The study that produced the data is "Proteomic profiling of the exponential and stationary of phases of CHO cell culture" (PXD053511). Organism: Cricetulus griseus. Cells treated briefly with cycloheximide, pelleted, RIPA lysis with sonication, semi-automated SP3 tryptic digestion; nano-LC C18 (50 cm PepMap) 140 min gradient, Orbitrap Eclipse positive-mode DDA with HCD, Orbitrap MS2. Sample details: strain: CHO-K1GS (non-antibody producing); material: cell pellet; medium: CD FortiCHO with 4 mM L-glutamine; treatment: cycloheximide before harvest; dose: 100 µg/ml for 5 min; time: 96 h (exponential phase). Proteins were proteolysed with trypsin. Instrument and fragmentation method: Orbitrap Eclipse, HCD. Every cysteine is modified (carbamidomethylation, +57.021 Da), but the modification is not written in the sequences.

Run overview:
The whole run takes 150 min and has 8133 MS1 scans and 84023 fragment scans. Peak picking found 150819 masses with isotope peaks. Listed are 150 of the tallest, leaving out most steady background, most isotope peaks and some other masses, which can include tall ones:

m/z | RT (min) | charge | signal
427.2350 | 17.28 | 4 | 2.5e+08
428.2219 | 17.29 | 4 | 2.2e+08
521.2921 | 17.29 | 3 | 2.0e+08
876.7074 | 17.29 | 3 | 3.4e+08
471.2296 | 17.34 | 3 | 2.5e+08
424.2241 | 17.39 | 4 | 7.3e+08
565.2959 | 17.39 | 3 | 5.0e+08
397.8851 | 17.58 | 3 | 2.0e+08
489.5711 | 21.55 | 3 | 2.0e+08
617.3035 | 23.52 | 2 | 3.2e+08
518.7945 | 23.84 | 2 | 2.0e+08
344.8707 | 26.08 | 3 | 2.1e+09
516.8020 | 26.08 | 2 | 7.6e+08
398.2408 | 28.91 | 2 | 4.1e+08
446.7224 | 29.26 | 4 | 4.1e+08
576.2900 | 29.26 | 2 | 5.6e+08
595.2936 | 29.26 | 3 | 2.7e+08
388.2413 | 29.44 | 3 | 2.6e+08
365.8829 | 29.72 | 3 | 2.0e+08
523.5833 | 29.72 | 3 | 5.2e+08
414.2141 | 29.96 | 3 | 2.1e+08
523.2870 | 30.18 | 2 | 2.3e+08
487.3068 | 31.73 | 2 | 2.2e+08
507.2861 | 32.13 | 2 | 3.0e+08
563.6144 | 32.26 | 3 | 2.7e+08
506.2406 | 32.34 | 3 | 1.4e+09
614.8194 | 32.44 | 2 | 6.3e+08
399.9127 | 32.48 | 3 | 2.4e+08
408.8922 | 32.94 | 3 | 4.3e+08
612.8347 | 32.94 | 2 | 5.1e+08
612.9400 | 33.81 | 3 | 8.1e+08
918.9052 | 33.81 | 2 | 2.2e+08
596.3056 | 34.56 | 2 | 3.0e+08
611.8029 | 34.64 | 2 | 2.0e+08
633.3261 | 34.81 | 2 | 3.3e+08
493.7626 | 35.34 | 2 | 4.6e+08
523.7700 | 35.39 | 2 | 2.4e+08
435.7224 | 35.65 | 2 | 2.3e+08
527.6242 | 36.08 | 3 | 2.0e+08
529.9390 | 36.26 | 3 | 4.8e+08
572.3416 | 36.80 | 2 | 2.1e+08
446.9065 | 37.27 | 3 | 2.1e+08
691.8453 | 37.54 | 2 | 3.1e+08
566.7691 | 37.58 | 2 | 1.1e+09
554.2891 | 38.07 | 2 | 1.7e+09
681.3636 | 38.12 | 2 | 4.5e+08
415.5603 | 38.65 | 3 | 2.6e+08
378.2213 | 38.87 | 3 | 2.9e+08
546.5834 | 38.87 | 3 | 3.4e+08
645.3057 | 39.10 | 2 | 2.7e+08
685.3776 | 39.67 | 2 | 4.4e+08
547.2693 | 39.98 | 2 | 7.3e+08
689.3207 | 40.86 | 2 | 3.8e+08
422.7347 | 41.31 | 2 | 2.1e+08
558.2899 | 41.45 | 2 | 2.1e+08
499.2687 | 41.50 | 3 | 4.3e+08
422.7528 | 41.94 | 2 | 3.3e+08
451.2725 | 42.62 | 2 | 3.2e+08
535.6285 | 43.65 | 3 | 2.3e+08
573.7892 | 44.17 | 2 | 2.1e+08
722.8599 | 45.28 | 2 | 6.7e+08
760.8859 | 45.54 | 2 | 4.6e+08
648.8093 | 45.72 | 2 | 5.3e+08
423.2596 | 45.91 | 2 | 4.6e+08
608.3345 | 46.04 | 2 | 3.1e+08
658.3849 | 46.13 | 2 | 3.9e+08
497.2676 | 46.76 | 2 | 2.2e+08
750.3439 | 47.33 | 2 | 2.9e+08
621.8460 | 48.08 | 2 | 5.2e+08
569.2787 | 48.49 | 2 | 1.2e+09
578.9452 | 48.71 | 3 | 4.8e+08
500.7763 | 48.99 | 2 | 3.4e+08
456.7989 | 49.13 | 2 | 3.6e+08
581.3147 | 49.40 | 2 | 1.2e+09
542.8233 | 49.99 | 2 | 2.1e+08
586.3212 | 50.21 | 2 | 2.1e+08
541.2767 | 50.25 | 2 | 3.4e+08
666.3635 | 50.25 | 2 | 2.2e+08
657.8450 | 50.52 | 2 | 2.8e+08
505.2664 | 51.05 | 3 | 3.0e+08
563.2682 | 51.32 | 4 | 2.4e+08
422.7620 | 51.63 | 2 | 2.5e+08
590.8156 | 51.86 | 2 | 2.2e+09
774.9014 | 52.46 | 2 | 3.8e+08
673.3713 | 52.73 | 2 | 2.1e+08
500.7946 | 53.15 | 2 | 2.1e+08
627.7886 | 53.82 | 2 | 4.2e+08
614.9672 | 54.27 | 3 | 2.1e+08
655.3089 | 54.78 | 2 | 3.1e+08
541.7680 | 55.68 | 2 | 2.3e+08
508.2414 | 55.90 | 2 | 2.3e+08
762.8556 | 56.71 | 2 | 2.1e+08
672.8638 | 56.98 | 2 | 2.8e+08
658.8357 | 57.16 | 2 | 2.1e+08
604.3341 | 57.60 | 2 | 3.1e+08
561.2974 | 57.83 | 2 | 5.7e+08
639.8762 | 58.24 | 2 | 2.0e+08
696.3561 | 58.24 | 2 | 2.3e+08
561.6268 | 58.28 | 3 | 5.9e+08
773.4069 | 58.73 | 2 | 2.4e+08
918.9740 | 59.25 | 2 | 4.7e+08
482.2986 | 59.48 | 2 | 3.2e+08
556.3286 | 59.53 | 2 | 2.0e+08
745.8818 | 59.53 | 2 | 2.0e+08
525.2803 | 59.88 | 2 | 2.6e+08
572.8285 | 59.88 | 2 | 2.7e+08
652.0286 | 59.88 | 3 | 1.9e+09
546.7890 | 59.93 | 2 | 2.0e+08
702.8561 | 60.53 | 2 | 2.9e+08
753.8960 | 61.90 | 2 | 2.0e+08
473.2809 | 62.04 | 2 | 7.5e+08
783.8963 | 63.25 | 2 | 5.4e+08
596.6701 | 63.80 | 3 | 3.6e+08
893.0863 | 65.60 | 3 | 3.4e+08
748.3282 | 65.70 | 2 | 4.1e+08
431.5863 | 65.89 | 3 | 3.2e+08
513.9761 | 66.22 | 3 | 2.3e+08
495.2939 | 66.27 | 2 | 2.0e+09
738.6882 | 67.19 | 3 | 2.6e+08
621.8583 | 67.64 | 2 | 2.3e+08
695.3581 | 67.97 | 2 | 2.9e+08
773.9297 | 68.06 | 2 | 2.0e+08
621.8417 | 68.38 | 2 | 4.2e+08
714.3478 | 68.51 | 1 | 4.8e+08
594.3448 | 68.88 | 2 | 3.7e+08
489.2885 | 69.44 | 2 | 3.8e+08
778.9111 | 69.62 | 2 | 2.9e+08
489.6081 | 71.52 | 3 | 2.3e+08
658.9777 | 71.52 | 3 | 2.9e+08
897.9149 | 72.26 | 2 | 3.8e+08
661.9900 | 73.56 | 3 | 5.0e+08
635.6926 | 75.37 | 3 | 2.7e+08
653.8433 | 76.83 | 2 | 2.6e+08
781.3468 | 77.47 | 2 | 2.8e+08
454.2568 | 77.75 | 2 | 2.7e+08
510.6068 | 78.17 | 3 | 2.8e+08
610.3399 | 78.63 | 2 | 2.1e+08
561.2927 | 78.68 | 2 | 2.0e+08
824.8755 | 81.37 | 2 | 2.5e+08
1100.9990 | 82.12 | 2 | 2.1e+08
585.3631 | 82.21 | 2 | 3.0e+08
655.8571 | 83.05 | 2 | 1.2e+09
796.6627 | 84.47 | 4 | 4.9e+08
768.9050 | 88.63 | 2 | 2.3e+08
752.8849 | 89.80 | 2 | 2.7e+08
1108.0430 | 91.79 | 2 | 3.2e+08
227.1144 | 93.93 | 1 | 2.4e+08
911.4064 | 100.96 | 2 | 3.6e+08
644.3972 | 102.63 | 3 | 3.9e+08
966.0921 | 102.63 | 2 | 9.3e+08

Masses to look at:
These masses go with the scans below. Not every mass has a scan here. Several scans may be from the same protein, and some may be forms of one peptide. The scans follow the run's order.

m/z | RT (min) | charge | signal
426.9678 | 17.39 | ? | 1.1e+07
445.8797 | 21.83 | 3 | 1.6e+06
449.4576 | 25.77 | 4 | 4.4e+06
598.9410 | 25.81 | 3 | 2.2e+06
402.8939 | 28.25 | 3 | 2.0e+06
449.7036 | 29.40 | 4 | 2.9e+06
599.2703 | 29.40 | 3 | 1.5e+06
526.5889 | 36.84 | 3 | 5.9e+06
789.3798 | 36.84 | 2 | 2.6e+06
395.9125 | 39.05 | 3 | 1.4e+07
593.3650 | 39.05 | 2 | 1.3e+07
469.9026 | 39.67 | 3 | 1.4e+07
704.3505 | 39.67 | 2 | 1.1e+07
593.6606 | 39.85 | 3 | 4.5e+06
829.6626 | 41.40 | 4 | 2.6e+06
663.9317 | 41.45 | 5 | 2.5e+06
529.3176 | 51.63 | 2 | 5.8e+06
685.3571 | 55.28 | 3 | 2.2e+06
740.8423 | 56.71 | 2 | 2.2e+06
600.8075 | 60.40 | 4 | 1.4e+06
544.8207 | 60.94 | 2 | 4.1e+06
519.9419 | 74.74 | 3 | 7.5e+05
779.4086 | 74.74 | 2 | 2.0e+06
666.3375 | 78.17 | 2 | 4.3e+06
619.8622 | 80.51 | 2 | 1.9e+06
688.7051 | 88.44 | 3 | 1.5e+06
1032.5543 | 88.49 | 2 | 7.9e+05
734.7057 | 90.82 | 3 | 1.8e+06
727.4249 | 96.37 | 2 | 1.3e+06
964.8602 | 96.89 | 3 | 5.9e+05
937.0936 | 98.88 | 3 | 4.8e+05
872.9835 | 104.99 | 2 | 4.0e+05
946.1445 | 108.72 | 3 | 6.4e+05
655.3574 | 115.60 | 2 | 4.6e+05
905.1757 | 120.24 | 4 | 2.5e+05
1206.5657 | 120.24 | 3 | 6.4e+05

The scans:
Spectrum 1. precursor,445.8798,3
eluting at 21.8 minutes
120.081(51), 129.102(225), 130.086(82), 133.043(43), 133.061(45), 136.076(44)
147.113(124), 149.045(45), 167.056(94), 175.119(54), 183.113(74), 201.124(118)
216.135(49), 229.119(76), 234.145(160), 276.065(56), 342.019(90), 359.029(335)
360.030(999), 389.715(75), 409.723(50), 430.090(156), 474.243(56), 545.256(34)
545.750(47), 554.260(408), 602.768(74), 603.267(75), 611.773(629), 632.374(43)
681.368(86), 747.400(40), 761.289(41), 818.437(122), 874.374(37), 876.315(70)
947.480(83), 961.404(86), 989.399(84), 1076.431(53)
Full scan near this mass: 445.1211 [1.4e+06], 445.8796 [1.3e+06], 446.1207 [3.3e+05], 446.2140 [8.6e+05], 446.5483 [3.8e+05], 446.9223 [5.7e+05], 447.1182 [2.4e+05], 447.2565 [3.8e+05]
Possible identities:
  LDCEADREISK [0.99]
From: Ras-related protein Rab-12 (A0A8C2LNY1)
Labelled peaks: 147.113 -> y1, 234.145 -> y2, 632.374 -> y5, 747.400 -> y6, 818.437 -> y7, 409.723 -> y7++, 947.480 -> y8, 474.243 -> y8++, 554.260 -> y9++, 611.773 -> y10++, 229.119 -> b2, 989.399 -> b8, 129.102 -> y1-H2O, 130.086 -> y1-NH3, 216.135 -> y2-H2O, 545.256 -> y9-H2O++, 545.750 -> y9-NH3++, 602.768 -> y10-H2O++, 201.124 -> a2, 961.404 -> a8, 276.065 -> int(DC), 133.043 -> imm C(cam), 603.267 -> y10-H2O++ iso1

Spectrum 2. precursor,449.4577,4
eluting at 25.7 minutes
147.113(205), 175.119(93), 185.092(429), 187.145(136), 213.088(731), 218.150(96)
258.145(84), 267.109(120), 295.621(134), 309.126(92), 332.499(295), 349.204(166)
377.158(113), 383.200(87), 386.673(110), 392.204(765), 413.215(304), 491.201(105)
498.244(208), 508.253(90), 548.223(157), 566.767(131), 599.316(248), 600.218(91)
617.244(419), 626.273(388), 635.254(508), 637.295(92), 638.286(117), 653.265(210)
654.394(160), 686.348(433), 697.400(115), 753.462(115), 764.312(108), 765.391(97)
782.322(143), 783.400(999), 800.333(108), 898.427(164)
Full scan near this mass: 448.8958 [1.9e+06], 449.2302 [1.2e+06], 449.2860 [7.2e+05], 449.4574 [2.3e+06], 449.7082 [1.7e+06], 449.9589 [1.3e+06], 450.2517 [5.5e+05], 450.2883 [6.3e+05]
Possible identities:
  EQHNGSFPDPSSVHEK [0.99]
From: Vacuole membrane protein 1 (Vmp1, A0A8C2LNA4)
Labelled peaks: 147.113 -> y1, 413.215 -> y3, 599.316 -> y5, 686.348 -> y6, 783.400 -> y7, 392.204 -> y7++, 898.427 -> y8, 498.244 -> y9++, 332.499 -> y9+++, 653.265 -> b6, 800.333 -> b7, 258.145 -> y2-H2O, 765.391 -> y7-H2O, 383.200 -> y7-H2O++, 377.158 -> b3-H2O, 491.201 -> b4-H2O, 548.223 -> b5-H2O, 635.254 -> b6-H2O, 782.322 -> b7-H2O, 185.092 -> int(PS), 213.088 -> int(PD), 267.109 -> int(HE), 508.253 -> int(PSSVH), 637.295 -> int(PSSVHE)

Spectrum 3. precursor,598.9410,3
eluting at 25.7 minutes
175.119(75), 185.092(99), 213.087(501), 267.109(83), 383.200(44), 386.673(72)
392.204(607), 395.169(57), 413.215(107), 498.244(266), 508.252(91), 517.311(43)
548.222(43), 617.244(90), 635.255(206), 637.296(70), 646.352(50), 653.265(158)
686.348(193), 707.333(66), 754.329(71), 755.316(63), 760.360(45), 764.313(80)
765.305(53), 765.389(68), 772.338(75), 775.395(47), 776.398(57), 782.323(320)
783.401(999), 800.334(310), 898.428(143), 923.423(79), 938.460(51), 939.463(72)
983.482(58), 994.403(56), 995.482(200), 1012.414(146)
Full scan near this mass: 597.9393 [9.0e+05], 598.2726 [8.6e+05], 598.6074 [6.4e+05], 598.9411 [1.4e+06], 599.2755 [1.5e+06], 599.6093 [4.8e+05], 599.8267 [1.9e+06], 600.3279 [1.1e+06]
The same neutral mass as scan 2, in a different charge state and at about the same time. The peaks in common include that scan's b6, b7, y3, y6, y7, y7++, y8 and y9++.
Possible identities:
  EQHNGSFPDPSSVHEK [0.90]
From: Vacuole membrane protein 1 (Vmp1, A0A8C2LNA4)
Labelled peaks: 413.215 -> y3, 686.348 -> y6, 783.401 -> y7, 392.204 -> y7++, 898.428 -> y8, 995.482 -> y9, 498.244 -> y9++, 395.169 -> b3, 653.265 -> b6, 800.334 -> b7, 1012.414 -> b9, 765.389 -> y7-H2O, 383.200 -> y7-H2O++, 548.222 -> b5-H2O, 635.255 -> b6-H2O, 782.323 -> b7-H2O, 994.403 -> b9-H2O, 772.338 -> a7, 185.092 -> int(PS), 213.087 -> int(PD), 637.296 -> int(PSSVHE)
Probably mixed in: HELQANCYEEVKDR, 3+, precursor 597.61. Ions: 175.119 -> y1, 267.109 -> b2, 508.252 -> b4, 517.311 -> y4, 646.352 -> y5, 775.395 -> y6, 938.460 -> y7

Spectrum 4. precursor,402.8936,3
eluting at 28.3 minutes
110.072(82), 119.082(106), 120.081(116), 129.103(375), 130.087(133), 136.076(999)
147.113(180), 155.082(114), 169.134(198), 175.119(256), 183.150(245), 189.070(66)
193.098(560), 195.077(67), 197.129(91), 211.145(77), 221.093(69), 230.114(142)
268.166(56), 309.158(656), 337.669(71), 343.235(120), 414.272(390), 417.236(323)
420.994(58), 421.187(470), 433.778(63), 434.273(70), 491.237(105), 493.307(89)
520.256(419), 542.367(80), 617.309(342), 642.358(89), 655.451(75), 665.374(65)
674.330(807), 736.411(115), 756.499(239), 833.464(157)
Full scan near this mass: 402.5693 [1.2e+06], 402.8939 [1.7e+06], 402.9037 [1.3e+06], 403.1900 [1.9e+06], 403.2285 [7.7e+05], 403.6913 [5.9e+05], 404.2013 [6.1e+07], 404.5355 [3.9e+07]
Possible identities:
  YPLPAQGHPVK [0.99]
From: Sphingomyelin phosphodiesterase (Smpd1, A0A061IEQ5)
Labelled peaks: 147.113 -> y1, 343.235 -> y3, 665.374 -> y6, 736.411 -> y7, 833.464 -> y8, 417.236 -> y8++, 129.103 -> y1-H2O, 130.087 -> y1-NH3, 491.237 -> int(PAQGH), 110.072 -> imm H, 136.076 -> imm Y

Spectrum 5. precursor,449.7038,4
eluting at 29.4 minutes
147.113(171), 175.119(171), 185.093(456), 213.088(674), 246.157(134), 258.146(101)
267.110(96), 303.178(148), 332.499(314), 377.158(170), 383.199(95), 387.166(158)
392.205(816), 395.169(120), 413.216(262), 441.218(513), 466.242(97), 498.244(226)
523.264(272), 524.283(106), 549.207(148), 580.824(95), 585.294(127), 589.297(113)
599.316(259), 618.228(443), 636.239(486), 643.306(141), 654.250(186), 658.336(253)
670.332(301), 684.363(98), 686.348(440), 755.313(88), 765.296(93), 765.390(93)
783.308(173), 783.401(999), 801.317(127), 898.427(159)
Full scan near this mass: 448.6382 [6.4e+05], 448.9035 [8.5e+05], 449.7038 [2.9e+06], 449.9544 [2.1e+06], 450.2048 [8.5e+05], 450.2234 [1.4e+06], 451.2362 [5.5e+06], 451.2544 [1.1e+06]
Against scan 2, this peptide measures about 0.98 Da heavier. Shared peaks include that scan's y3, y5, y6, y7, y7++, y8, y9++ and y9+++. Moved by the same mass: that scan's b6 to 654.250, b7 to 801.317.
Possible identities:
  EQHN[Deamidated]GSFPDPSSVHEK [0.95]
From: Vacuole membrane protein 1 (Vmp1, A0A8C2LNA4)
Labelled peaks: 147.113 -> y1, 413.216 -> y3, 599.316 -> y5, 686.348 -> y6, 783.401 -> y7, 392.205 -> y7++, 898.427 -> y8, 498.244 -> y9++, 332.499 -> y9+++, 395.169 -> b3, 654.250 -> b6, 801.317 -> b7, 258.146 -> y2-H2O, 765.390 -> y7-H2O, 383.199 -> y7-H2O++, 377.158 -> b3-H2O, 549.207 -> b5-H2O, 636.239 -> b6-H2O, 783.308 -> b7-H2O, 185.093 -> int(PS), 213.088 -> int(PD), 267.110 -> int(HE)

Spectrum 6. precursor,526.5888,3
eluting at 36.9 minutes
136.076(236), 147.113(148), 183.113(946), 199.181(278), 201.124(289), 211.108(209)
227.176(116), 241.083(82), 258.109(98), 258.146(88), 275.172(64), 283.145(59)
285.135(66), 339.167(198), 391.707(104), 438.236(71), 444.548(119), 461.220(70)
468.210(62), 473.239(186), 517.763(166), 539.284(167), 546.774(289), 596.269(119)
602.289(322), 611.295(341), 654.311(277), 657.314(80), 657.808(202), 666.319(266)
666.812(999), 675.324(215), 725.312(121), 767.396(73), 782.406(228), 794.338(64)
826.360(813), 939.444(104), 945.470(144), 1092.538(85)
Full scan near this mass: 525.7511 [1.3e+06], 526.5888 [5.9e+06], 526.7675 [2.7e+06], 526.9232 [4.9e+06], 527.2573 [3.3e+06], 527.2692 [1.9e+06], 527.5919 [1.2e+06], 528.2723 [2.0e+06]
Possible identities:
  EVQEFYKDTYQK [0.99]
From: Tetraspanin (Cd9, A0A061I020)
Labelled peaks: 147.113 -> y1, 275.172 -> y2, 438.236 -> y3, 539.284 -> y4, 654.311 -> y5, 782.406 -> y6, 391.707 -> y6++, 945.470 -> y7, 473.239 -> y7++, 1092.538 -> y8, 546.774 -> y8++, 611.295 -> y9++, 675.324 -> y10++, 258.146 -> y2-NH3, 602.289 -> y9-H2O++, 666.319 -> y10-H2O++, 666.812 -> y10-NH3++, 211.108 -> b2-H2O, 339.167 -> b3-H2O, 468.210 -> b4-H2O, 201.124 -> a2, 258.109 -> int(QE), 136.076 -> imm Y

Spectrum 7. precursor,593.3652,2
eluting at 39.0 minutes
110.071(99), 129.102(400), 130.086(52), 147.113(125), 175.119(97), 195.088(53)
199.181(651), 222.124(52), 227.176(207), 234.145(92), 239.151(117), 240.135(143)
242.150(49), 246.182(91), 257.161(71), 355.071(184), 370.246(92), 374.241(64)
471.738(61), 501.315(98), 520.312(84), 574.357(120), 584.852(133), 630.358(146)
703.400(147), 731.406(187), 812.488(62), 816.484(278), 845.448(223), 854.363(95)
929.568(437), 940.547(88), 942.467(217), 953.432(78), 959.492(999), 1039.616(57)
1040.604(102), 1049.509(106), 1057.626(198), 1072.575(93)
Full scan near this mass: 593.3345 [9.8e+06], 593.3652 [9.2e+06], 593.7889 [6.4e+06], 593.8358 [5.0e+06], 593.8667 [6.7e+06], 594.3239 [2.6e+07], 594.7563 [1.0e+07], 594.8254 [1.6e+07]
Possible identities:
  KQILESIQVK [0.99]
From: Tetraspanin (Cd9, A0A061I020)
Labelled peaks: 147.113 -> y1, 246.182 -> y2, 374.241 -> y3, 574.357 -> y5, 703.400 -> y6, 816.484 -> y7, 929.568 -> y8, 1057.626 -> y9, 257.161 -> b2, 370.246 -> b3, 812.488 -> b7, 940.547 -> b8, 1039.616 -> b9, 520.312 -> b9++, 129.102 -> y1-H2O, 130.086 -> y1-NH3, 1040.604 -> y9-NH3, 239.151 -> b2-H2O, 240.135 -> b2-NH3, 584.852 -> precursor-NH3++
Probably mixed in: IINNTENLVR, 2+, precursor 593.33. Ions: 175.119 -> y1, 227.176 -> b2, 501.315 -> y4, 630.358 -> y5, 731.406 -> y6, 845.448 -> y7, 959.492 -> y8, 1072.575 -> y9

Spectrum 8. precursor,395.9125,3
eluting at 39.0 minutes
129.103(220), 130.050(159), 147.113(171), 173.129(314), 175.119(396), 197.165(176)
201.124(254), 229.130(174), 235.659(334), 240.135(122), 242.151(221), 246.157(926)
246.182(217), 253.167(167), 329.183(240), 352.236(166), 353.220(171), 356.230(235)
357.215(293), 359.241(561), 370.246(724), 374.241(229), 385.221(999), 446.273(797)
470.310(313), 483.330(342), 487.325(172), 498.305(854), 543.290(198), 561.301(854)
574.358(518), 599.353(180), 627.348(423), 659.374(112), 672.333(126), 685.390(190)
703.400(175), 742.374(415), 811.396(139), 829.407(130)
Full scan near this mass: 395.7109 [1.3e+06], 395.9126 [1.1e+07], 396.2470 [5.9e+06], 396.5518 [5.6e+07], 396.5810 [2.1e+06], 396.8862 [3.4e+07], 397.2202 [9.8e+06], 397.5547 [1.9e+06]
The same neutral mass as scan 7, in a different charge state and at about the same time. Shared peaks include scan 7's b3, y1, y2, y3, y5 and y6.
Possible identities:
  KQILESIQVK [0.99]
From: Tetraspanin (Cd9, A0A061I020)
Labelled peaks: 147.113 -> y1, 246.182 -> y2, 374.241 -> y3, 487.325 -> y4, 574.358 -> y5, 703.400 -> y6, 370.246 -> b3, 483.330 -> b4, 129.103 -> y1-H2O, 356.230 -> y3-H2O, 357.215 -> y3-NH3, 685.390 -> y6-H2O, 240.135 -> b2-NH3, 352.236 -> b3-H2O, 353.220 -> b3-NH3, 329.183 -> int(SIQ)

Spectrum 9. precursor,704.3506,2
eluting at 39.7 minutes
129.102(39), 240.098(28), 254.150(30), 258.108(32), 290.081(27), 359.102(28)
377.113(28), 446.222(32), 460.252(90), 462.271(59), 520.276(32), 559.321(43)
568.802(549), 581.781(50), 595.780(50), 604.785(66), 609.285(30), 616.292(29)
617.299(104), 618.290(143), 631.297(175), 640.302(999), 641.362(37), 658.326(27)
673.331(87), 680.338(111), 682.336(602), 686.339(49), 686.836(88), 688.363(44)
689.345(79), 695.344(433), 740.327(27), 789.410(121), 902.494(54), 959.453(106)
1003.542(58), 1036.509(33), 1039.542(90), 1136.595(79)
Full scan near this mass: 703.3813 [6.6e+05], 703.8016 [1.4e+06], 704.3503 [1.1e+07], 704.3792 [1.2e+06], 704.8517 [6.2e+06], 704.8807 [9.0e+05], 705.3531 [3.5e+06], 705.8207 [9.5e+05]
Possible identities:
  SSTETLTEVPSTR [0.99]
From: RING-type E3 ubiquitin transferase (Rlim, A0A3L7H2I4)
Labelled peaks: 460.252 -> y4, 559.321 -> y5, 688.363 -> y6, 789.410 -> y7, 902.494 -> y8, 1003.542 -> y9, 258.108 -> b3-H2O, 695.344 -> precursor-H2O++

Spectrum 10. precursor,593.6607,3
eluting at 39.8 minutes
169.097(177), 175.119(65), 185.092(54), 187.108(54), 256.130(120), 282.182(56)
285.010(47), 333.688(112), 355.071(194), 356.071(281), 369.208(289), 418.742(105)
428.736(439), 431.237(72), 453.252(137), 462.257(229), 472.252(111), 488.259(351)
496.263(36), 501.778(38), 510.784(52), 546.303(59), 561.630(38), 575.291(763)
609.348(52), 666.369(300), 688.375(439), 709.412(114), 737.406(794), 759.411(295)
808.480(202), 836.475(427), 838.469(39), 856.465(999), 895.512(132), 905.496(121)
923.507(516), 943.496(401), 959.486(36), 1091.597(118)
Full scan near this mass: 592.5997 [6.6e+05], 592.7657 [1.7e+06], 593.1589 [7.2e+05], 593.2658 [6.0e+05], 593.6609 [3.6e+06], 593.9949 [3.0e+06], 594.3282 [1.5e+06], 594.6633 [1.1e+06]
Possible identities:
  RPAGGGLGAVSPALSGGQAR [0.99]
From: Ras-related protein Rab-12 (A0A8C2LNY1)
Labelled peaks: 175.119 -> y1, 431.237 -> y4, 488.259 -> y5, 575.291 -> y6, 688.375 -> y7, 759.411 -> y8, 856.465 -> y9, 428.736 -> y9++, 943.496 -> y10, 472.252 -> y10++, 496.263 -> b6, 609.348 -> b7, 666.369 -> b8, 333.688 -> b8++, 737.406 -> b9, 369.208 -> b9++, 836.475 -> b10, 418.742 -> b10++, 923.507 -> b11, 462.257 -> b11++, 510.784 -> b12++, 1091.597 -> b13, 546.303 -> b13++, 905.496 -> b11-H2O, 453.252 -> b11-H2O++, 501.778 -> b12-H2O++, 709.412 -> a9, 808.480 -> a10, 895.512 -> a11, 169.097 -> int(PA), 185.092 -> int(SP), 187.108 -> int(VS), 256.130 -> int(SPA), 282.182 -> int(PAL)

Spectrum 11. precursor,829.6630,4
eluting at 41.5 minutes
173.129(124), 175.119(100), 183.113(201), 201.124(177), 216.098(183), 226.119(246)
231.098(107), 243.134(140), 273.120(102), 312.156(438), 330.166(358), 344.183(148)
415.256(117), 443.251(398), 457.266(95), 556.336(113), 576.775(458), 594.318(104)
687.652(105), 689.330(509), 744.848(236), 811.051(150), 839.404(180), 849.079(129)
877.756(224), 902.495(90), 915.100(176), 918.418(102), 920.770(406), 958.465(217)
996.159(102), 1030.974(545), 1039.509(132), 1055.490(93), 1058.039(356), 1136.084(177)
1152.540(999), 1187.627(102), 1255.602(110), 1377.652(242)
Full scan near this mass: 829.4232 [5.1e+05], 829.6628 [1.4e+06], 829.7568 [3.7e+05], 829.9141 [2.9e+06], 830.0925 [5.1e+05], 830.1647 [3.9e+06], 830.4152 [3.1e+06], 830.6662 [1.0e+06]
Possible identities:
  VTELIESLNQKPQSAGDQPQPTDTSHTTHR [0.90]
From: DnaJ homolog subfamily B member 12 isoform X2 (Dnajb12, A0A9J7EWE0)
Labelled peaks: 175.119 -> y1, 1055.490 -> y9, 1152.540 -> y10, 576.775 -> y10++, 1377.652 -> y12, 689.330 -> y12++, 918.418 -> y17++, 1030.974 -> y19++, 687.652 -> y19+++, 811.051 -> y22+++, 877.756 -> y24+++, 920.770 -> y25+++, 958.465 -> y26+++, 996.159 -> y27+++, 201.124 -> b2, 330.166 -> b3, 443.251 -> b4, 556.336 -> b5, 744.848 -> y13-NH3++, 183.113 -> b2-H2O, 312.156 -> b3-H2O, 173.129 -> a2, 415.256 -> a4, 216.098 -> int(QS), 226.119 -> int(PQ), 231.098 -> int(TE), 243.134 -> int(EL), 344.183 -> int(TEL), 457.266 -> int(TELI)

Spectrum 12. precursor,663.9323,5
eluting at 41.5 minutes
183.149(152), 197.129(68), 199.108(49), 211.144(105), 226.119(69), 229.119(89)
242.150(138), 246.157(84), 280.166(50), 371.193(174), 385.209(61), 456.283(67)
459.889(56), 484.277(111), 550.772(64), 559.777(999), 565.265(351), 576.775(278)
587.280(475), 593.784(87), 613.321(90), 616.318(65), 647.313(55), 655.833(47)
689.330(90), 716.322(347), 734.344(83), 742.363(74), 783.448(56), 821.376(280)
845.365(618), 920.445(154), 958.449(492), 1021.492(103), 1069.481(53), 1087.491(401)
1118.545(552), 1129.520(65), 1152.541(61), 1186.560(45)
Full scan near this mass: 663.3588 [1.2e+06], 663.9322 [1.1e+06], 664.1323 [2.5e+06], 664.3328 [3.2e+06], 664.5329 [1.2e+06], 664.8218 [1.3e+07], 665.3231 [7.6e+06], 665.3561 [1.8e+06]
The same neutral mass as scan 11, at another charge and at about the same time. The peaks in common include scan 11's y10, y10++ and y12++.
Possible identities:
  VTELIESLNQKPQSAGDQPQPTDTSHTTHR [0.60]
From: DnaJ homolog subfamily B member 12 isoform X2 (Dnajb12, A0A9J7EWE0), if the peptide is right
Labelled peaks: 1152.541 -> y10, 576.775 -> y10++, 689.330 -> y12++, 459.889 -> y12+++
Probably mixed in: AAVELEEPEDAR, 2+, precursor 664.82. Ions: 242.150 -> b3, 246.157 -> y2, 371.193 -> b4, 484.277 -> b5, 587.280 -> y5, 613.321 -> b6, 716.322 -> y6, 742.363 -> b7, 845.365 -> y7, 958.449 -> y8, 1087.491 -> y9, 1186.560 -> y10

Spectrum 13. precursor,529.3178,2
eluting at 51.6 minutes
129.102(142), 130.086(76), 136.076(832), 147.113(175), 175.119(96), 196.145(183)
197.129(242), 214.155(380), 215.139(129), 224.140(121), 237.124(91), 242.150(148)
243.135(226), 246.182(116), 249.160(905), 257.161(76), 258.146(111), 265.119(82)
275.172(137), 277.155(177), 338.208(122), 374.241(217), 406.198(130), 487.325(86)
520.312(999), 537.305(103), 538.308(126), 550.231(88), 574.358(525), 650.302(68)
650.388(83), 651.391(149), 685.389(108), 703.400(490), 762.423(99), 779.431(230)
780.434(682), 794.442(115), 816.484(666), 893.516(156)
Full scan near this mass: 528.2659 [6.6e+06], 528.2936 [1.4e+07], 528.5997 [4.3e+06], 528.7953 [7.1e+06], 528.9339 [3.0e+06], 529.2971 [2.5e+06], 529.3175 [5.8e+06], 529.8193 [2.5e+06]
Against scan 8, the neutral mass is about 128.09 Da lighter. The peaks in common include scan 8's y1, y2, y3, y4, y5 and y6. Moved by the same mass: that scan's b3 to 242.150 (b2 here).
Possible identities:
  QILESIQVK [0.99]
From: Tetraspanin (Cd9, A0A061I020)
Labelled peaks: 147.113 -> y1, 246.182 -> y2, 374.241 -> y3, 487.325 -> y4, 574.358 -> y5, 703.400 -> y6, 816.484 -> y7, 242.150 -> b2, 129.102 -> y1-H2O, 130.086 -> y1-NH3, 685.389 -> y6-H2O, 224.140 -> b2-H2O, 338.208 -> b3-NH3, 794.442 -> b7-H2O, 893.516 -> b8-H2O, 214.155 -> a2, 520.312 -> precursor-H2O++, 215.139 -> int(LE-CO), 243.135 -> int(LE)
Probably mixed in: YIEIYVQK, 2+, precursor 528.29. Ions: 275.172 -> y2, 277.155 -> b2, 406.198 -> b3, 537.305 -> y4, 650.388 -> y5, 779.431 -> y6

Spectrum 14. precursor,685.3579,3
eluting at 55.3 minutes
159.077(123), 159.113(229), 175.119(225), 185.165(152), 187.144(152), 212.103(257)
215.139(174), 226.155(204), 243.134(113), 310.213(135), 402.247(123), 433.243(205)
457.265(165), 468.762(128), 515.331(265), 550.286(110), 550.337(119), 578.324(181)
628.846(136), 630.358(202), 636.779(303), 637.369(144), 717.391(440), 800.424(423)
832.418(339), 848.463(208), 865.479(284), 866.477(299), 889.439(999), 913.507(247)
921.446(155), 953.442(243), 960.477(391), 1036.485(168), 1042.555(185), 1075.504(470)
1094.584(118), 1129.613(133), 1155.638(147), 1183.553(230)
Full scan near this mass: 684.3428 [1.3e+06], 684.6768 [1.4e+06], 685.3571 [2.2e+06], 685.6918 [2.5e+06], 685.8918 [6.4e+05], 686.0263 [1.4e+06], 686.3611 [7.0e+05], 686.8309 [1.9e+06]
Possible identities:
  GTAPKPGGLSLDAGDSDLQVR [0.99]
From: Carbohydrate sulfotransferase (Chst14, G3HYS9)
Labelled peaks: 175.119 -> y1, 402.247 -> y3, 515.331 -> y4, 630.358 -> y5, 717.391 -> y6, 832.418 -> y7, 889.439 -> y8, 960.477 -> y9, 1075.504 -> y10, 159.077 -> b2, 866.477 -> b10, 1094.584 -> b12, 212.103 -> b3-H2O, 848.463 -> b10-H2O, 226.155 -> int(PK), 550.337 -> int(PKPGGL)
Probably mixed in: ITLELGGHTLTSK, 2+, precursor 685.39. Ions: 215.139 -> b2, 457.265 -> b4, 800.424 -> y8, 913.507 -> y9, 1042.555 -> y10, 1155.638 -> y11

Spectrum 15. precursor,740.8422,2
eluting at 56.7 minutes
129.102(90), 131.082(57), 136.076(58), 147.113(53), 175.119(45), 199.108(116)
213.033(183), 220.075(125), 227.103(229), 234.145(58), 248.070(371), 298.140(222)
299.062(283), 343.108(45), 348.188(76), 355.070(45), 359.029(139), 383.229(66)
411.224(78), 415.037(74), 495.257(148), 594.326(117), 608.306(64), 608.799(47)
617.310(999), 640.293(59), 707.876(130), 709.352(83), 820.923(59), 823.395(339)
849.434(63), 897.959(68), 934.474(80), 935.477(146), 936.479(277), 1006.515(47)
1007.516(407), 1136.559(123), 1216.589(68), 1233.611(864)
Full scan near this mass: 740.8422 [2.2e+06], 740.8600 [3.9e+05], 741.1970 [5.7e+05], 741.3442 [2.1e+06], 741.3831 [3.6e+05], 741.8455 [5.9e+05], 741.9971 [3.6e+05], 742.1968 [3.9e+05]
Possible identities:
  SCPEAINDVFNSK [0.99]
From: Tetraspanin (Cd9, A0A061I020)
Labelled peaks: 147.113 -> y1, 234.145 -> y2, 348.188 -> y3, 495.257 -> y4, 594.326 -> y5, 709.352 -> y6, 823.395 -> y7, 936.479 -> y8, 1007.516 -> y9, 1136.559 -> y10, 1233.611 -> y11, 617.310 -> y11++, 248.070 -> b2, 129.102 -> y1-H2O, 1216.589 -> y11-NH3, 608.306 -> y11-H2O++, 608.799 -> y11-NH3++, 220.075 -> a2, 199.108 -> int(PE-CO), 227.103 -> int(PE), 298.140 -> int(PEA), 411.224 -> int(PEAI), 640.293 -> int(PEAIND)

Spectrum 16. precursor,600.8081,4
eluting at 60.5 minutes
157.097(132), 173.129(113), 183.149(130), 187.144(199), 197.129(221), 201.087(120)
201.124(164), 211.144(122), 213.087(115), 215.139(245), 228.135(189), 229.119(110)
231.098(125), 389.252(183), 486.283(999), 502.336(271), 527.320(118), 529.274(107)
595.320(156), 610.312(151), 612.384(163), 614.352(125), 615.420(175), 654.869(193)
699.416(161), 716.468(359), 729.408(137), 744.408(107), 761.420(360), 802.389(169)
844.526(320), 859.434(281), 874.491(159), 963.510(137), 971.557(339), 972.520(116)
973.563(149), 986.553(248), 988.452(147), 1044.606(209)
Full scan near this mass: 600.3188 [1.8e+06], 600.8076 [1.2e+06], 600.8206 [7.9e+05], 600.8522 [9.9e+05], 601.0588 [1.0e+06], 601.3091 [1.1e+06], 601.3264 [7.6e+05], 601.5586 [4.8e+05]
Possible identities:
  ELETVAAHQFPDVSFSMVHKK [0.60]
From: BOS complex subunit NCLN (I79_013824, G3HSJ1), if the peptide is right
Labelled peaks: 729.408 -> y6, 963.510 -> y8, 610.312 -> y16+++, 859.434 -> y7-NH3, 215.139 -> a2

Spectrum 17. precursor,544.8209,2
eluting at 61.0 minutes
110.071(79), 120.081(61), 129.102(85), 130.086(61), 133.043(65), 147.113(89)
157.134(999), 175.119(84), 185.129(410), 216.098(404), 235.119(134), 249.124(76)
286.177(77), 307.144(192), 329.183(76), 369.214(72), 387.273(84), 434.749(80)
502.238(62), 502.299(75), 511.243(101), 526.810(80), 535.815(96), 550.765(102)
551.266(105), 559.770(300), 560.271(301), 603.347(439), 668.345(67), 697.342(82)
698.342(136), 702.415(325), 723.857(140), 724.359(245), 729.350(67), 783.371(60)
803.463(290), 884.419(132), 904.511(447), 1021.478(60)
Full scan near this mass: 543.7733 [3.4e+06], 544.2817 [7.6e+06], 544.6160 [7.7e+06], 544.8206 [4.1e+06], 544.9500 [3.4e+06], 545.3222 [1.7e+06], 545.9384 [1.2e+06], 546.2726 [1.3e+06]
Possible identities:
  ALTTVTDLVR [0.99]
From: Sphingomyelin phosphodiesterase (Smpd1, A0A061IEQ5)
Labelled peaks: 175.119 -> y1, 387.273 -> y3, 502.299 -> y4, 603.347 -> y5, 702.415 -> y6, 803.463 -> y7, 904.511 -> y8, 185.129 -> b2, 286.177 -> b3, 369.214 -> b4-H2O, 157.134 -> a2, 535.815 -> precursor-H2O++
Probably mixed in: ALTNLPHTDFTLCK, 3+, precursor 544.28. Ions: 147.113 -> y1, 307.144 -> y2, 668.345 -> y5, 783.371 -> y6, 884.419 -> y7, 1021.478 -> y8

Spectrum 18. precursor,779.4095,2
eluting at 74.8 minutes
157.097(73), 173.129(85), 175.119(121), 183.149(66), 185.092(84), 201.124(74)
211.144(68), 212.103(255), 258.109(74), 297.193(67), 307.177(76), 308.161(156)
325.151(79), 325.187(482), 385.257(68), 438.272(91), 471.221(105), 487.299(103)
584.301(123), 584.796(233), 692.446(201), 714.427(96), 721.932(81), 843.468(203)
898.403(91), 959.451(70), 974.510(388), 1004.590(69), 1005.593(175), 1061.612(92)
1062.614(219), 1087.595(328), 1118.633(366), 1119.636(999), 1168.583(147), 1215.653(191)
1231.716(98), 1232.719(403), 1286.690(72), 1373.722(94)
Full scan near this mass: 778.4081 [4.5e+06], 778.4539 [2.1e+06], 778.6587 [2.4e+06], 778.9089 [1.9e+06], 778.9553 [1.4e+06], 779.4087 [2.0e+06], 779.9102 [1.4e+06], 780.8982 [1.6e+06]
Possible identities:
  SPSAQLMEQVAQLR [0.99]
From: Dynactin subunit 1 (Dctn1, A0A9J7H2U0)
Labelled peaks: 175.119 -> y1, 487.299 -> y4, 714.427 -> y6, 843.468 -> y7, 974.510 -> y8, 1087.595 -> y9, 1215.653 -> y10, 1286.690 -> y11, 1373.722 -> y12, 185.092 -> b2, 471.221 -> b5, 584.301 -> b6, 325.151 -> b4-H2O, 157.097 -> a2
Probably mixed in: NPLIGGPSQPPLPLR, 2+, precursor 778.45. Ions: 212.103 -> b2, 325.187 -> b3, 385.257 -> y3, 438.272 -> b4, 692.446 -> y6, 1004.590 -> y9, 1061.612 -> y10, 1118.633 -> y11, 1231.716 -> y12

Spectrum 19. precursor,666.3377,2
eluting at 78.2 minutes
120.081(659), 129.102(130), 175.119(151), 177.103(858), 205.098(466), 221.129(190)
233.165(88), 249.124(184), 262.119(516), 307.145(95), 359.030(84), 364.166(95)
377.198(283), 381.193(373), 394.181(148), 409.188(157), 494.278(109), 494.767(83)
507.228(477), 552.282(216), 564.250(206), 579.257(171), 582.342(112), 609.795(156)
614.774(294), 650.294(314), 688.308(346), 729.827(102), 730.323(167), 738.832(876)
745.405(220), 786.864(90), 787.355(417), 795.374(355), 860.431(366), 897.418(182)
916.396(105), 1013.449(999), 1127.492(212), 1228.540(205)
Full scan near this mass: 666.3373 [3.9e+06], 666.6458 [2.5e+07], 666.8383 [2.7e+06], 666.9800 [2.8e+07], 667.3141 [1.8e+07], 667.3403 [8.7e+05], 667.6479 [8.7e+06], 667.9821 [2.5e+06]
Possible identities:
  EVDKEPMTLNR [0.90]
From: E3 ubiquitin-protein ligase RNF168 (Rnf168, A0A9J7FWV1)
Labelled peaks: 175.119 -> y1, 860.431 -> y7, 494.767 -> y8++, 552.282 -> y9++
Probably mixed in: GFGFITFTNPEHASDAMR, 3+, precursor 666.65. Ions: 205.098 -> b2, 262.119 -> b3, 377.198 -> y3, 409.188 -> b4, 579.257 -> y5, 650.294 -> y6, 787.355 -> y7, 916.396 -> y8, 1013.449 -> y9, 1127.492 -> y10, 1228.540 -> y11

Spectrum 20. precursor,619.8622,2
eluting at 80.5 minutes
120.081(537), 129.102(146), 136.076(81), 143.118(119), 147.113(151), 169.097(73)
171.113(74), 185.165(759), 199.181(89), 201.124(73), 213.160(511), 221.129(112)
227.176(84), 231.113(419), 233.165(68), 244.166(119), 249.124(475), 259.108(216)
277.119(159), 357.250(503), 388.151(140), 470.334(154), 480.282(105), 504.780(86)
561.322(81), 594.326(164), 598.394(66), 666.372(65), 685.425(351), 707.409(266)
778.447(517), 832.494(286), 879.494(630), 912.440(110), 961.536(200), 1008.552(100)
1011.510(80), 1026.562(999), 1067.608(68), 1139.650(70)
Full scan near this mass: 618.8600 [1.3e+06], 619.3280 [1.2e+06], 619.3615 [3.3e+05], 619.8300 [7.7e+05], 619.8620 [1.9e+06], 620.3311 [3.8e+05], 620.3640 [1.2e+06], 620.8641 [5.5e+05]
Possible identities:
  VLFTALNYGLK [0.99]
From: Sphingomyelin phosphodiesterase (Smpd1, A0A061IEQ5)
Labelled peaks: 147.113 -> y1, 480.282 -> y4, 594.326 -> y5, 707.409 -> y6, 778.447 -> y7, 879.494 -> y8, 1026.562 -> y9, 1139.650 -> y10, 213.160 -> b2, 129.102 -> y1-H2O, 1008.552 -> y9-H2O, 504.780 -> y9-H2O++, 561.322 -> y10-H2O++, 185.165 -> a2, 143.118 -> int(GL-CO), 171.113 -> int(GL), 221.129 -> int(FT-CO), 231.113 -> int(FT-H2O), 249.124 -> int(FT), 120.081 -> imm F, 136.076 -> imm Y
Probably mixed in: EFEFSQLPLK, 2+, precursor 619.33. Ions: 277.119 -> b2, 357.250 -> y3, 470.334 -> y4, 598.394 -> y5, 685.425 -> y6, 832.494 -> y7, 961.536 -> y8

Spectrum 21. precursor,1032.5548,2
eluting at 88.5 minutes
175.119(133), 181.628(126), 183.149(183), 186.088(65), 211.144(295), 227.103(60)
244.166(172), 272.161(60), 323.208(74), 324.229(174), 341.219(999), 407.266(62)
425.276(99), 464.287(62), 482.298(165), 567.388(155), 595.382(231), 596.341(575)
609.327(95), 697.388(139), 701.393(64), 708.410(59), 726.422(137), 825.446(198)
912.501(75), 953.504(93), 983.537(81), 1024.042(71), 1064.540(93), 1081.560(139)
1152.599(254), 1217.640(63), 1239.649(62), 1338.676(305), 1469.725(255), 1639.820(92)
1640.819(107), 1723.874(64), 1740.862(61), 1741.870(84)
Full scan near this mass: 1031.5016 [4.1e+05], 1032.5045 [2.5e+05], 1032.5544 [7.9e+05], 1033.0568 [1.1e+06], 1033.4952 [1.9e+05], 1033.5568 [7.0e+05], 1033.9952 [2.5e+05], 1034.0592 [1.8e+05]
Possible identities:
  PLLTGLMWAQQGATPGTPPK [0.90]
From: Mannosyl-oligosaccharide glucosidase (Mogs, A0A9J7K0I4)
Labelled peaks: 244.166 -> y2, 341.219 -> y3, 596.341 -> y6, 697.388 -> y7, 825.446 -> y9, 953.504 -> y10, 1081.560 -> y11, 1152.599 -> y12, 1338.676 -> y13, 1469.725 -> y14, 1639.820 -> y16, 1740.862 -> y17, 211.144 -> b2, 324.229 -> b3, 425.276 -> b4, 482.298 -> b5, 595.382 -> b6, 726.422 -> b7, 912.501 -> b8, 983.537 -> b9, 1239.649 -> b11, 1723.874 -> b17, 323.208 -> y3-H2O, 1064.540 -> y11-NH3, 407.266 -> b4-H2O, 464.287 -> b5-H2O, 708.410 -> b7-H2O, 183.149 -> a2, 567.388 -> a6, 1024.042 -> precursor-NH3++, 186.088 -> int(QG), 272.161 -> int(LTG), 1640.819 -> y16 iso1, 1741.870 -> y17 iso1

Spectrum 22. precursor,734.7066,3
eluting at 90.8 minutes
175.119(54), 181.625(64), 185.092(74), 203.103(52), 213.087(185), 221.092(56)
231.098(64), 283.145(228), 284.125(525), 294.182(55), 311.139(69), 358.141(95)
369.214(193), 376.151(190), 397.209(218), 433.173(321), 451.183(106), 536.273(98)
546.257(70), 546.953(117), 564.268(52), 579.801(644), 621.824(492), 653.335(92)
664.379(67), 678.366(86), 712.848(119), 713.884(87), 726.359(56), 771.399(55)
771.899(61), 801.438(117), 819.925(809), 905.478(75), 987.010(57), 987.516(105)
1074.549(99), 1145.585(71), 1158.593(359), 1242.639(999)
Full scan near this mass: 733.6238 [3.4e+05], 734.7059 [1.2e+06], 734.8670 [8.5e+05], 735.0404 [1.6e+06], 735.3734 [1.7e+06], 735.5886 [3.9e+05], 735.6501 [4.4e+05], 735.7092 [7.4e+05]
Possible identities:
  ETYGLPDALPASWHNLVYR [0.99]
From: Sphingomyelin phosphodiesterase (Smpd1, A0A061IEQ5)
Labelled peaks: 175.119 -> y1, 664.379 -> y5, 801.438 -> y6, 987.516 -> y7, 1074.549 -> y8, 1145.585 -> y9, 1242.639 -> y10, 621.824 -> y10++, 678.366 -> y11++, 713.884 -> y12++, 771.399 -> y13++, 819.925 -> y14++, 231.098 -> b2, 451.183 -> b4, 564.268 -> b5, 213.087 -> b2-H2O, 376.151 -> b3-H2O, 433.173 -> b4-H2O, 546.257 -> b5-H2O, 203.103 -> a2, 536.273 -> a5, 221.092 -> int(YG), 284.125 -> int(PDA), 369.214 -> int(LPAS), 397.209 -> int(LPDA), 771.899 -> y13++ iso1

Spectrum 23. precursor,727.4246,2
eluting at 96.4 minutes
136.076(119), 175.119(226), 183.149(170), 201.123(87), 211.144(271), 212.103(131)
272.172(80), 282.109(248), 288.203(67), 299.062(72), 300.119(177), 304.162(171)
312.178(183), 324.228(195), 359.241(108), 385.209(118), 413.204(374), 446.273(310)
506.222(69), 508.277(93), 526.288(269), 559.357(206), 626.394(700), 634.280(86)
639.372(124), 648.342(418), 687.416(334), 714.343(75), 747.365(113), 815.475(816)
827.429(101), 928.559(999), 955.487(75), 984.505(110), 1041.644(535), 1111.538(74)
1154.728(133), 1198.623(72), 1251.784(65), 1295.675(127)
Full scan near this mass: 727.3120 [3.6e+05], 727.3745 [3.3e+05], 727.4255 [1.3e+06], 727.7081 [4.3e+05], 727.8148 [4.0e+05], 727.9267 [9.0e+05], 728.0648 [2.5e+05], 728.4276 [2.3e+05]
Possible identities:
  DSPLLLQQISALR [0.99]
From: Dynactin subunit 1 (Dctn1, A0A9J7H2U0)
Labelled peaks: 175.119 -> y1, 288.203 -> y2, 359.241 -> y3, 446.273 -> y4, 559.357 -> y5, 687.416 -> y6, 815.475 -> y7, 928.559 -> y8, 1041.644 -> y9, 1154.728 -> y10, 1251.784 -> y11, 626.394 -> y11++, 300.119 -> b3, 413.204 -> b4, 526.288 -> b5, 639.372 -> b6, 282.109 -> b3-H2O, 508.277 -> b5-H2O, 385.209 -> a4, 183.149 -> int(PL-CO), 201.123 -> int(IS), 211.144 -> int(PL), 324.228 -> int(PLL)

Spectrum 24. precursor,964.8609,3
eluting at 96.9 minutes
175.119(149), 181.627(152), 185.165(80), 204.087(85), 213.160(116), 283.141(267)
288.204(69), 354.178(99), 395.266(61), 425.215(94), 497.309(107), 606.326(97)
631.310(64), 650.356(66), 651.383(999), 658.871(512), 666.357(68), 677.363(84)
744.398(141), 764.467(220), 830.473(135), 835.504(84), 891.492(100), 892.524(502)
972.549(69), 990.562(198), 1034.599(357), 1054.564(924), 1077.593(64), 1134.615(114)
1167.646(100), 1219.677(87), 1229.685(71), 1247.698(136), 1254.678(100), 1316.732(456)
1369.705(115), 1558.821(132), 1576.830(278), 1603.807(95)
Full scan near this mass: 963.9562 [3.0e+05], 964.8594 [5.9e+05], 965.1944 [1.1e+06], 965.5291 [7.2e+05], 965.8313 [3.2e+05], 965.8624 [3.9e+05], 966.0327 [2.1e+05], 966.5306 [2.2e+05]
Possible identities:
  GPPPSGIATLVSGIAGGGSPGQAAGALPGPGPVK [0.90]
From: Dynactin subunit 1 (Dctn1, A0A9J7H2U0)
Labelled peaks: 497.309 -> y5, 651.383 -> y7, 764.467 -> y8, 835.504 -> y9, 892.524 -> y10, 1034.599 -> y12, 1219.677 -> y14, 1316.732 -> y15, 658.871 -> y15++, 606.326 -> b7, 677.363 -> b8, 891.492 -> b10, 990.562 -> b11, 1077.593 -> b12, 1134.615 -> b13, 1247.698 -> b14, 1576.830 -> b19, 650.356 -> y15-NH3++, 972.549 -> b11-H2O, 1229.685 -> b14-H2O, 1558.821 -> b19-H2O, 185.165 -> int(LV-CO), 213.160 -> int(LV), 283.141 -> int(PGQ), 354.178 -> int(PGQA), 425.215 -> int(PGQAA)

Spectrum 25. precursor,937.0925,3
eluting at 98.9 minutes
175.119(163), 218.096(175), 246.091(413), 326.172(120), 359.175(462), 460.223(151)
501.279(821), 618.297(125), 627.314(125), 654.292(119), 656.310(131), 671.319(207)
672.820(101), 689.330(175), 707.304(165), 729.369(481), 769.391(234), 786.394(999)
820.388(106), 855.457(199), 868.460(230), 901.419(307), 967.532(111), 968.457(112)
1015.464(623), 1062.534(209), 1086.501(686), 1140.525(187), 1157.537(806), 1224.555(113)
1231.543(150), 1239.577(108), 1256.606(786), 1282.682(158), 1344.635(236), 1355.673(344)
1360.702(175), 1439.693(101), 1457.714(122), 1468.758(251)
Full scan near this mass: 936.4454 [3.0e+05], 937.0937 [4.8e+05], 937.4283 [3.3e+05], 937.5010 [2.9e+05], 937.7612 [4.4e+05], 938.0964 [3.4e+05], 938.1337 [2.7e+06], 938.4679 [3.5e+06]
Possible identities:
  AIHMALNCCGLMGGVEQFISDTCPK [0.60]
From: Tetraspanin (Cd9, A0A061I020), if the peptide is right
Labelled peaks: 707.304 -> y6, 820.388 -> y7, 1224.555 -> y10, 1086.501 -> b20-H2O++

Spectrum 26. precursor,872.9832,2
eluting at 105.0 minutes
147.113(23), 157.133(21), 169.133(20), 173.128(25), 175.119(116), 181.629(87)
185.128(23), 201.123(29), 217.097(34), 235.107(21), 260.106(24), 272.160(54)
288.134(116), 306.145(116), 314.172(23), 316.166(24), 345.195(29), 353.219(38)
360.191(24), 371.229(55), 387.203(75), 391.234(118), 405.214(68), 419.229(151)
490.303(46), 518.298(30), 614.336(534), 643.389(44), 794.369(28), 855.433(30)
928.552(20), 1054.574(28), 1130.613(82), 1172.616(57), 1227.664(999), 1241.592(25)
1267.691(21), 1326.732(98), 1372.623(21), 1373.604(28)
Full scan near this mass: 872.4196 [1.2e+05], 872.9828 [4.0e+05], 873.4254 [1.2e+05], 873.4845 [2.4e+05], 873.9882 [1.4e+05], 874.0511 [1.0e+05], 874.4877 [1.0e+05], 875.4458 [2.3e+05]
Possible identities:
  FSAIVPPLQNAFVWR [0.90]
From: Sphingomyelin phosphodiesterase (Smpd1, A0A061IEQ5)
Labelled peaks: 175.119 -> y1, 1130.613 -> y9, 1227.664 -> y10, 614.336 -> y10++, 1326.732 -> y11, 235.107 -> b2, 306.145 -> b3, 419.229 -> b4, 518.298 -> b5, 217.097 -> b2-H2O, 288.134 -> b3-H2O, 1267.691 -> b12-H2O, 391.234 -> a4, 490.303 -> a5, 157.133 -> int(AI-CO), 185.128 -> int(AI), 272.160 -> int(SAI), 371.229 -> int(SAIV)

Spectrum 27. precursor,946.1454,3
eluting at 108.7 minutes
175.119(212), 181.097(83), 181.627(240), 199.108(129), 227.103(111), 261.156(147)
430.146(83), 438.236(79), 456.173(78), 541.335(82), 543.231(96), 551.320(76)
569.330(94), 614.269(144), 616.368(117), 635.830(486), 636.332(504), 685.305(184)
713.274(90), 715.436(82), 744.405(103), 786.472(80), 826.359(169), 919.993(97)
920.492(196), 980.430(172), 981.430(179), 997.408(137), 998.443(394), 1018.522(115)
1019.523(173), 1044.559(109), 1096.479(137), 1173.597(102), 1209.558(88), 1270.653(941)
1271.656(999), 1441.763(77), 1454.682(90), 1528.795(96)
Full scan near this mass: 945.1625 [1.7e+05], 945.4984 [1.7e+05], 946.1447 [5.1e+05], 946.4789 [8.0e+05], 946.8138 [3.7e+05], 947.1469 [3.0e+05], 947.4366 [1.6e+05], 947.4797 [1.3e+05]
Possible identities:
  ATPDQDEQIPTISGLPEEEAVELLGGK [0.90]
From: Pleckstrin homology domain-containing family G member 3 isoform 1 (H671_5g14780, A0A061I3M7)
Labelled peaks: 261.156 -> y3, 616.368 -> y6, 715.436 -> y7, 786.472 -> y8, 1044.559 -> y10, 1173.597 -> y11, 1270.653 -> y12, 635.830 -> y12++, 919.993 -> y18++, 998.443 -> b9, 980.430 -> b9-H2O, 456.173 -> int(PDQD), 569.330 -> int(PTISGL), 713.274 -> int(PDQDEQ), 636.332 -> y12++ iso1, 920.492 -> y18++ iso1, 981.430 -> b9-H2O iso1, 1271.656 -> y12 iso1

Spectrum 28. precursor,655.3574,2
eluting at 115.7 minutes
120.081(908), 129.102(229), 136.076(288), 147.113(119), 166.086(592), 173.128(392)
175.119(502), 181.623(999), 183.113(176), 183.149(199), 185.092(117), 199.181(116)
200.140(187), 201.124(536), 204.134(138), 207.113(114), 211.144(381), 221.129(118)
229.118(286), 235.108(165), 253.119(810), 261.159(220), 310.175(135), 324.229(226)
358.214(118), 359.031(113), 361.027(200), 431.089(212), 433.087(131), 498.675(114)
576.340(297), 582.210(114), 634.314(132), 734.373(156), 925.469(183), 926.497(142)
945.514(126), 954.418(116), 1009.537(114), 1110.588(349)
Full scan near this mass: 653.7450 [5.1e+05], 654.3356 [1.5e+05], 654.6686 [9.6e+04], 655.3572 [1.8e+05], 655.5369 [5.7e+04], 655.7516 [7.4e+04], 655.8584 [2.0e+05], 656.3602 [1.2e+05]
Possible identities:
  AKTGMAYRNLGK [0.90]
From: Voltage-gated potassium channel subunit beta-1 (Kcnab1, A0A9J7H7A8)
Labelled peaks: 147.113 -> y1, 204.134 -> y2, 1009.537 -> y9, 1110.588 -> y10, 200.140 -> b2, 358.214 -> b4, 129.102 -> y1-H2O, 183.113 -> b2-NH3, 136.076 -> imm Y

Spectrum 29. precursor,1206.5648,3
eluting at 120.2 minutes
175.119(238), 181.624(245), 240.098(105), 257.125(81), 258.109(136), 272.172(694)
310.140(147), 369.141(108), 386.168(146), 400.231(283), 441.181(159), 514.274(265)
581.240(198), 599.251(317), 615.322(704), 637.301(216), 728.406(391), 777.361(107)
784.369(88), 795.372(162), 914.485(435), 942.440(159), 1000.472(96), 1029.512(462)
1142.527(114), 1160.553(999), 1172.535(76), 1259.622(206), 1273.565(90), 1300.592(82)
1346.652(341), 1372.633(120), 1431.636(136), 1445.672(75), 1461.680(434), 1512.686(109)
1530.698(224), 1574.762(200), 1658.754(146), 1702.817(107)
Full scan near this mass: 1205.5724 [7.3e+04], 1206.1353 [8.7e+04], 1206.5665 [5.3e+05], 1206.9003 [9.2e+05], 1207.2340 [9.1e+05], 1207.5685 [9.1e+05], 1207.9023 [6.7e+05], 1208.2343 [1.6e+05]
Possible identities:
  GTPPDMPVFTEQMVQQEQLDSVMDWLTNQPR [0.99]
From: a variant or close relative of BOS complex subunit NCLN (I79_013824, G3HSJ1)
Labelled peaks: 175.119 -> y1, 272.172 -> y2, 400.231 -> y3, 514.274 -> y4, 615.322 -> y5, 728.406 -> y6, 914.485 -> y7, 1029.512 -> y8, 1160.553 -> y9, 1259.622 -> y10, 1346.652 -> y11, 1461.680 -> y12, 1574.762 -> y13, 1702.817 -> y14, 599.251 -> b6, 795.372 -> b8, 942.440 -> b9, 1172.535 -> b11, 1300.592 -> b12, 1431.636 -> b13, 1530.698 -> b14, 1658.754 -> b15, 581.240 -> b6-H2O, 777.361 -> b8-H2O, 1512.686 -> b14-H2O, 240.098 -> int(EQ-H2O), 257.125 -> int(QQ), 258.109 -> int(EQ), 310.140 -> int(PPD), 386.168 -> int(QQE), 441.181 -> int(PPDM), 637.301 -> int(PPDMPV)

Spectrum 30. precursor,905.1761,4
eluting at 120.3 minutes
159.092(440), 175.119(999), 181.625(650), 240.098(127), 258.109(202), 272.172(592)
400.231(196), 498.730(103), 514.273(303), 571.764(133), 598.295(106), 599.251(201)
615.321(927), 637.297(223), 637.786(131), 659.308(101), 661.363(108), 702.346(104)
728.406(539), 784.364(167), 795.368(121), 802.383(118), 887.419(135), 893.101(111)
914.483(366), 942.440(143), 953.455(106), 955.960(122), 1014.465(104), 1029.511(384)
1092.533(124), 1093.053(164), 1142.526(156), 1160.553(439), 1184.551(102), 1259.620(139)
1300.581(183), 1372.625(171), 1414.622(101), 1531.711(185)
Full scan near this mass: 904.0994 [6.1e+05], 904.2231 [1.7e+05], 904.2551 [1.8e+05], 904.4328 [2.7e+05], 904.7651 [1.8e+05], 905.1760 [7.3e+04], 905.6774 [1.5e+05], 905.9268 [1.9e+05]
The same neutral mass as scan 29, at another charge and at about the same time. Shared peaks include that scan's y3, y4, y5, y6, y7, y8, y9 and y10.
Possible identities:
  GTPPDMPVFTEQMVQQEQLDSVMDWLTNQPR [0.90]
From: a variant or close relative of BOS complex subunit NCLN (I79_013824, G3HSJ1)
Labelled peaks: 175.119 -> y1, 272.172 -> y2, 400.231 -> y3, 514.273 -> y4, 615.321 -> y5, 728.406 -> y6, 914.483 -> y7, 1029.511 -> y8, 1160.553 -> y9, 1259.620 -> y10, 599.251 -> b6, 795.368 -> b8, 942.440 -> b9, 1300.581 -> b12, 598.295 -> y5-NH3, 240.098 -> int(EQ-H2O), 258.109 -> int(EQ), 702.346 -> int(PVFTEQ), 159.092 -> imm W

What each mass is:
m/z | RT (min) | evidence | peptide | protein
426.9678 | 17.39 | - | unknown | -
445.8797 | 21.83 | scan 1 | LDCEADREISK | Ras-related protein Rab-12 (A0A8C2LNY1)
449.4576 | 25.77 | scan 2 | EQHNGSFPDPSSVHEK | Vmp1
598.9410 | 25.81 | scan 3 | EQHNGSFPDPSSVHEK | Vmp1
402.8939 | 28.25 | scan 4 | YPLPAQGHPVK | Smpd1
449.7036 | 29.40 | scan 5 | EQHN[Deamidated]GSFPDPSSVHEK | Vmp1
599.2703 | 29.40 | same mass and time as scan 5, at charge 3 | EQHN[Deamidated]GSFPDPSSVHEK | Vmp1
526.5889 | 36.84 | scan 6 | EVQEFYKDTYQK | Cd9
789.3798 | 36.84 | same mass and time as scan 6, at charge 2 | EVQEFYKDTYQK | Cd9
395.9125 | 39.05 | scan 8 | KQILESIQVK | Cd9
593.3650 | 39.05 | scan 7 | KQILESIQVK | Cd9
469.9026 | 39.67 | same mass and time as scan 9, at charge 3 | SSTETLTEVPSTR | Rlim
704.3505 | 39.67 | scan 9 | SSTETLTEVPSTR | Rlim
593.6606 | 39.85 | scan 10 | RPAGGGLGAVSPALSGGQAR | Ras-related protein Rab-12 (A0A8C2LNY1)
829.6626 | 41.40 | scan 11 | VTELIESLNQKPQSAGDQPQPTDTSHTTHR | Dnajb12
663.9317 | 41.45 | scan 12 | VTELIESLNQKPQSAGDQPQPTDTSHTTHR (uncertain) | Dnajb12, if the peptide is right
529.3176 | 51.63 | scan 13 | QILESIQVK | Cd9
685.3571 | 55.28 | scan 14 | GTAPKPGGLSLDAGDSDLQVR | Chst14
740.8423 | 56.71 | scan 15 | SCPEAINDVFNSK | Cd9
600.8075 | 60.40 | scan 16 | ELETVAAHQFPDVSFSMVHKK (uncertain) | BOS complex subunit NCLN (G3HSJ1), if the peptide is right
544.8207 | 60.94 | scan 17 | ALTTVTDLVR | Smpd1
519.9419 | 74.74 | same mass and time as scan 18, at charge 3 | SPSAQLMEQVAQLR | Dctn1
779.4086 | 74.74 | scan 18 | SPSAQLMEQVAQLR | Dctn1
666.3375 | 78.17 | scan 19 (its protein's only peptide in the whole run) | EVDKEPMTLNR | Rnf168 (rests on one peptide)
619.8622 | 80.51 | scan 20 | VLFTALNYGLK | Smpd1
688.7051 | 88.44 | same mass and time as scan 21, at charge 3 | PLLTGLMWAQQGATPGTPPK | Mogs
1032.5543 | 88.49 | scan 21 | PLLTGLMWAQQGATPGTPPK | Mogs
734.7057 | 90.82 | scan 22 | ETYGLPDALPASWHNLVYR | Smpd1
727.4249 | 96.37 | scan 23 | DSPLLLQQISALR | Dctn1
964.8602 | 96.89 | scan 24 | GPPPSGIATLVSGIAGGGSPGQAAGALPGPGPVK | Dctn1
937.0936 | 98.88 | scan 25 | AIHMALNCCGLMGGVEQFISDTCPK (uncertain) | Cd9, if the peptide is right
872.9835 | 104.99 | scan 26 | FSAIVPPLQNAFVWR | Smpd1
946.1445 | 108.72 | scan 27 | ATPDQDEQIPTISGLPEEEAVELLGGK | Pleckstrin homology domain-containing family G member 3 isoform 1 (A0A061I3M7)
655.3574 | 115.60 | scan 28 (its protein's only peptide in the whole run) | AKTGMAYRNLGK | Kcnab1 (rests on one peptide)
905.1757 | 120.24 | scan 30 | GTPPDMPVFTEQMVQQEQLDSVMDWLTNQPR | a variant or close relative of BOS complex subunit NCLN (G3HSJ1)
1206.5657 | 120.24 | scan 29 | GTPPDMPVFTEQMVQQEQLDSVMDWLTNQPR | a variant or close relative of BOS complex subunit NCLN (G3HSJ1)

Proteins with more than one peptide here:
- Scans 1 and 10: 2 peptides of Ras-related protein Rab-12 (A0A8C2LNY1). These scans cover residues 60-79 and 206-216 of its 293 residues.
- Scans 4, 17, 20, 22 and 26: 5 peptides of Sphingomyelin phosphodiesterase (Smpd1, A0A061IEQ5). These scans cover residues 58-83, 92-102, 293-302 and 539-557 of its 627 residues.
- Scans 6, 7, 8, 13 and 15: 4 peptides of Tetraspanin (Cd9, A0A061I020). These scans cover residues 118-129 and 168-190 of its 226 residues. Scan 25 may belong here too.
- Scans 18, 23 and 24: 3 peptides of Dynactin subunit 1 (Dctn1, A0A9J7H2U0). These scans cover residues 1013-1059 and 1141-1154 of its 1239 residues.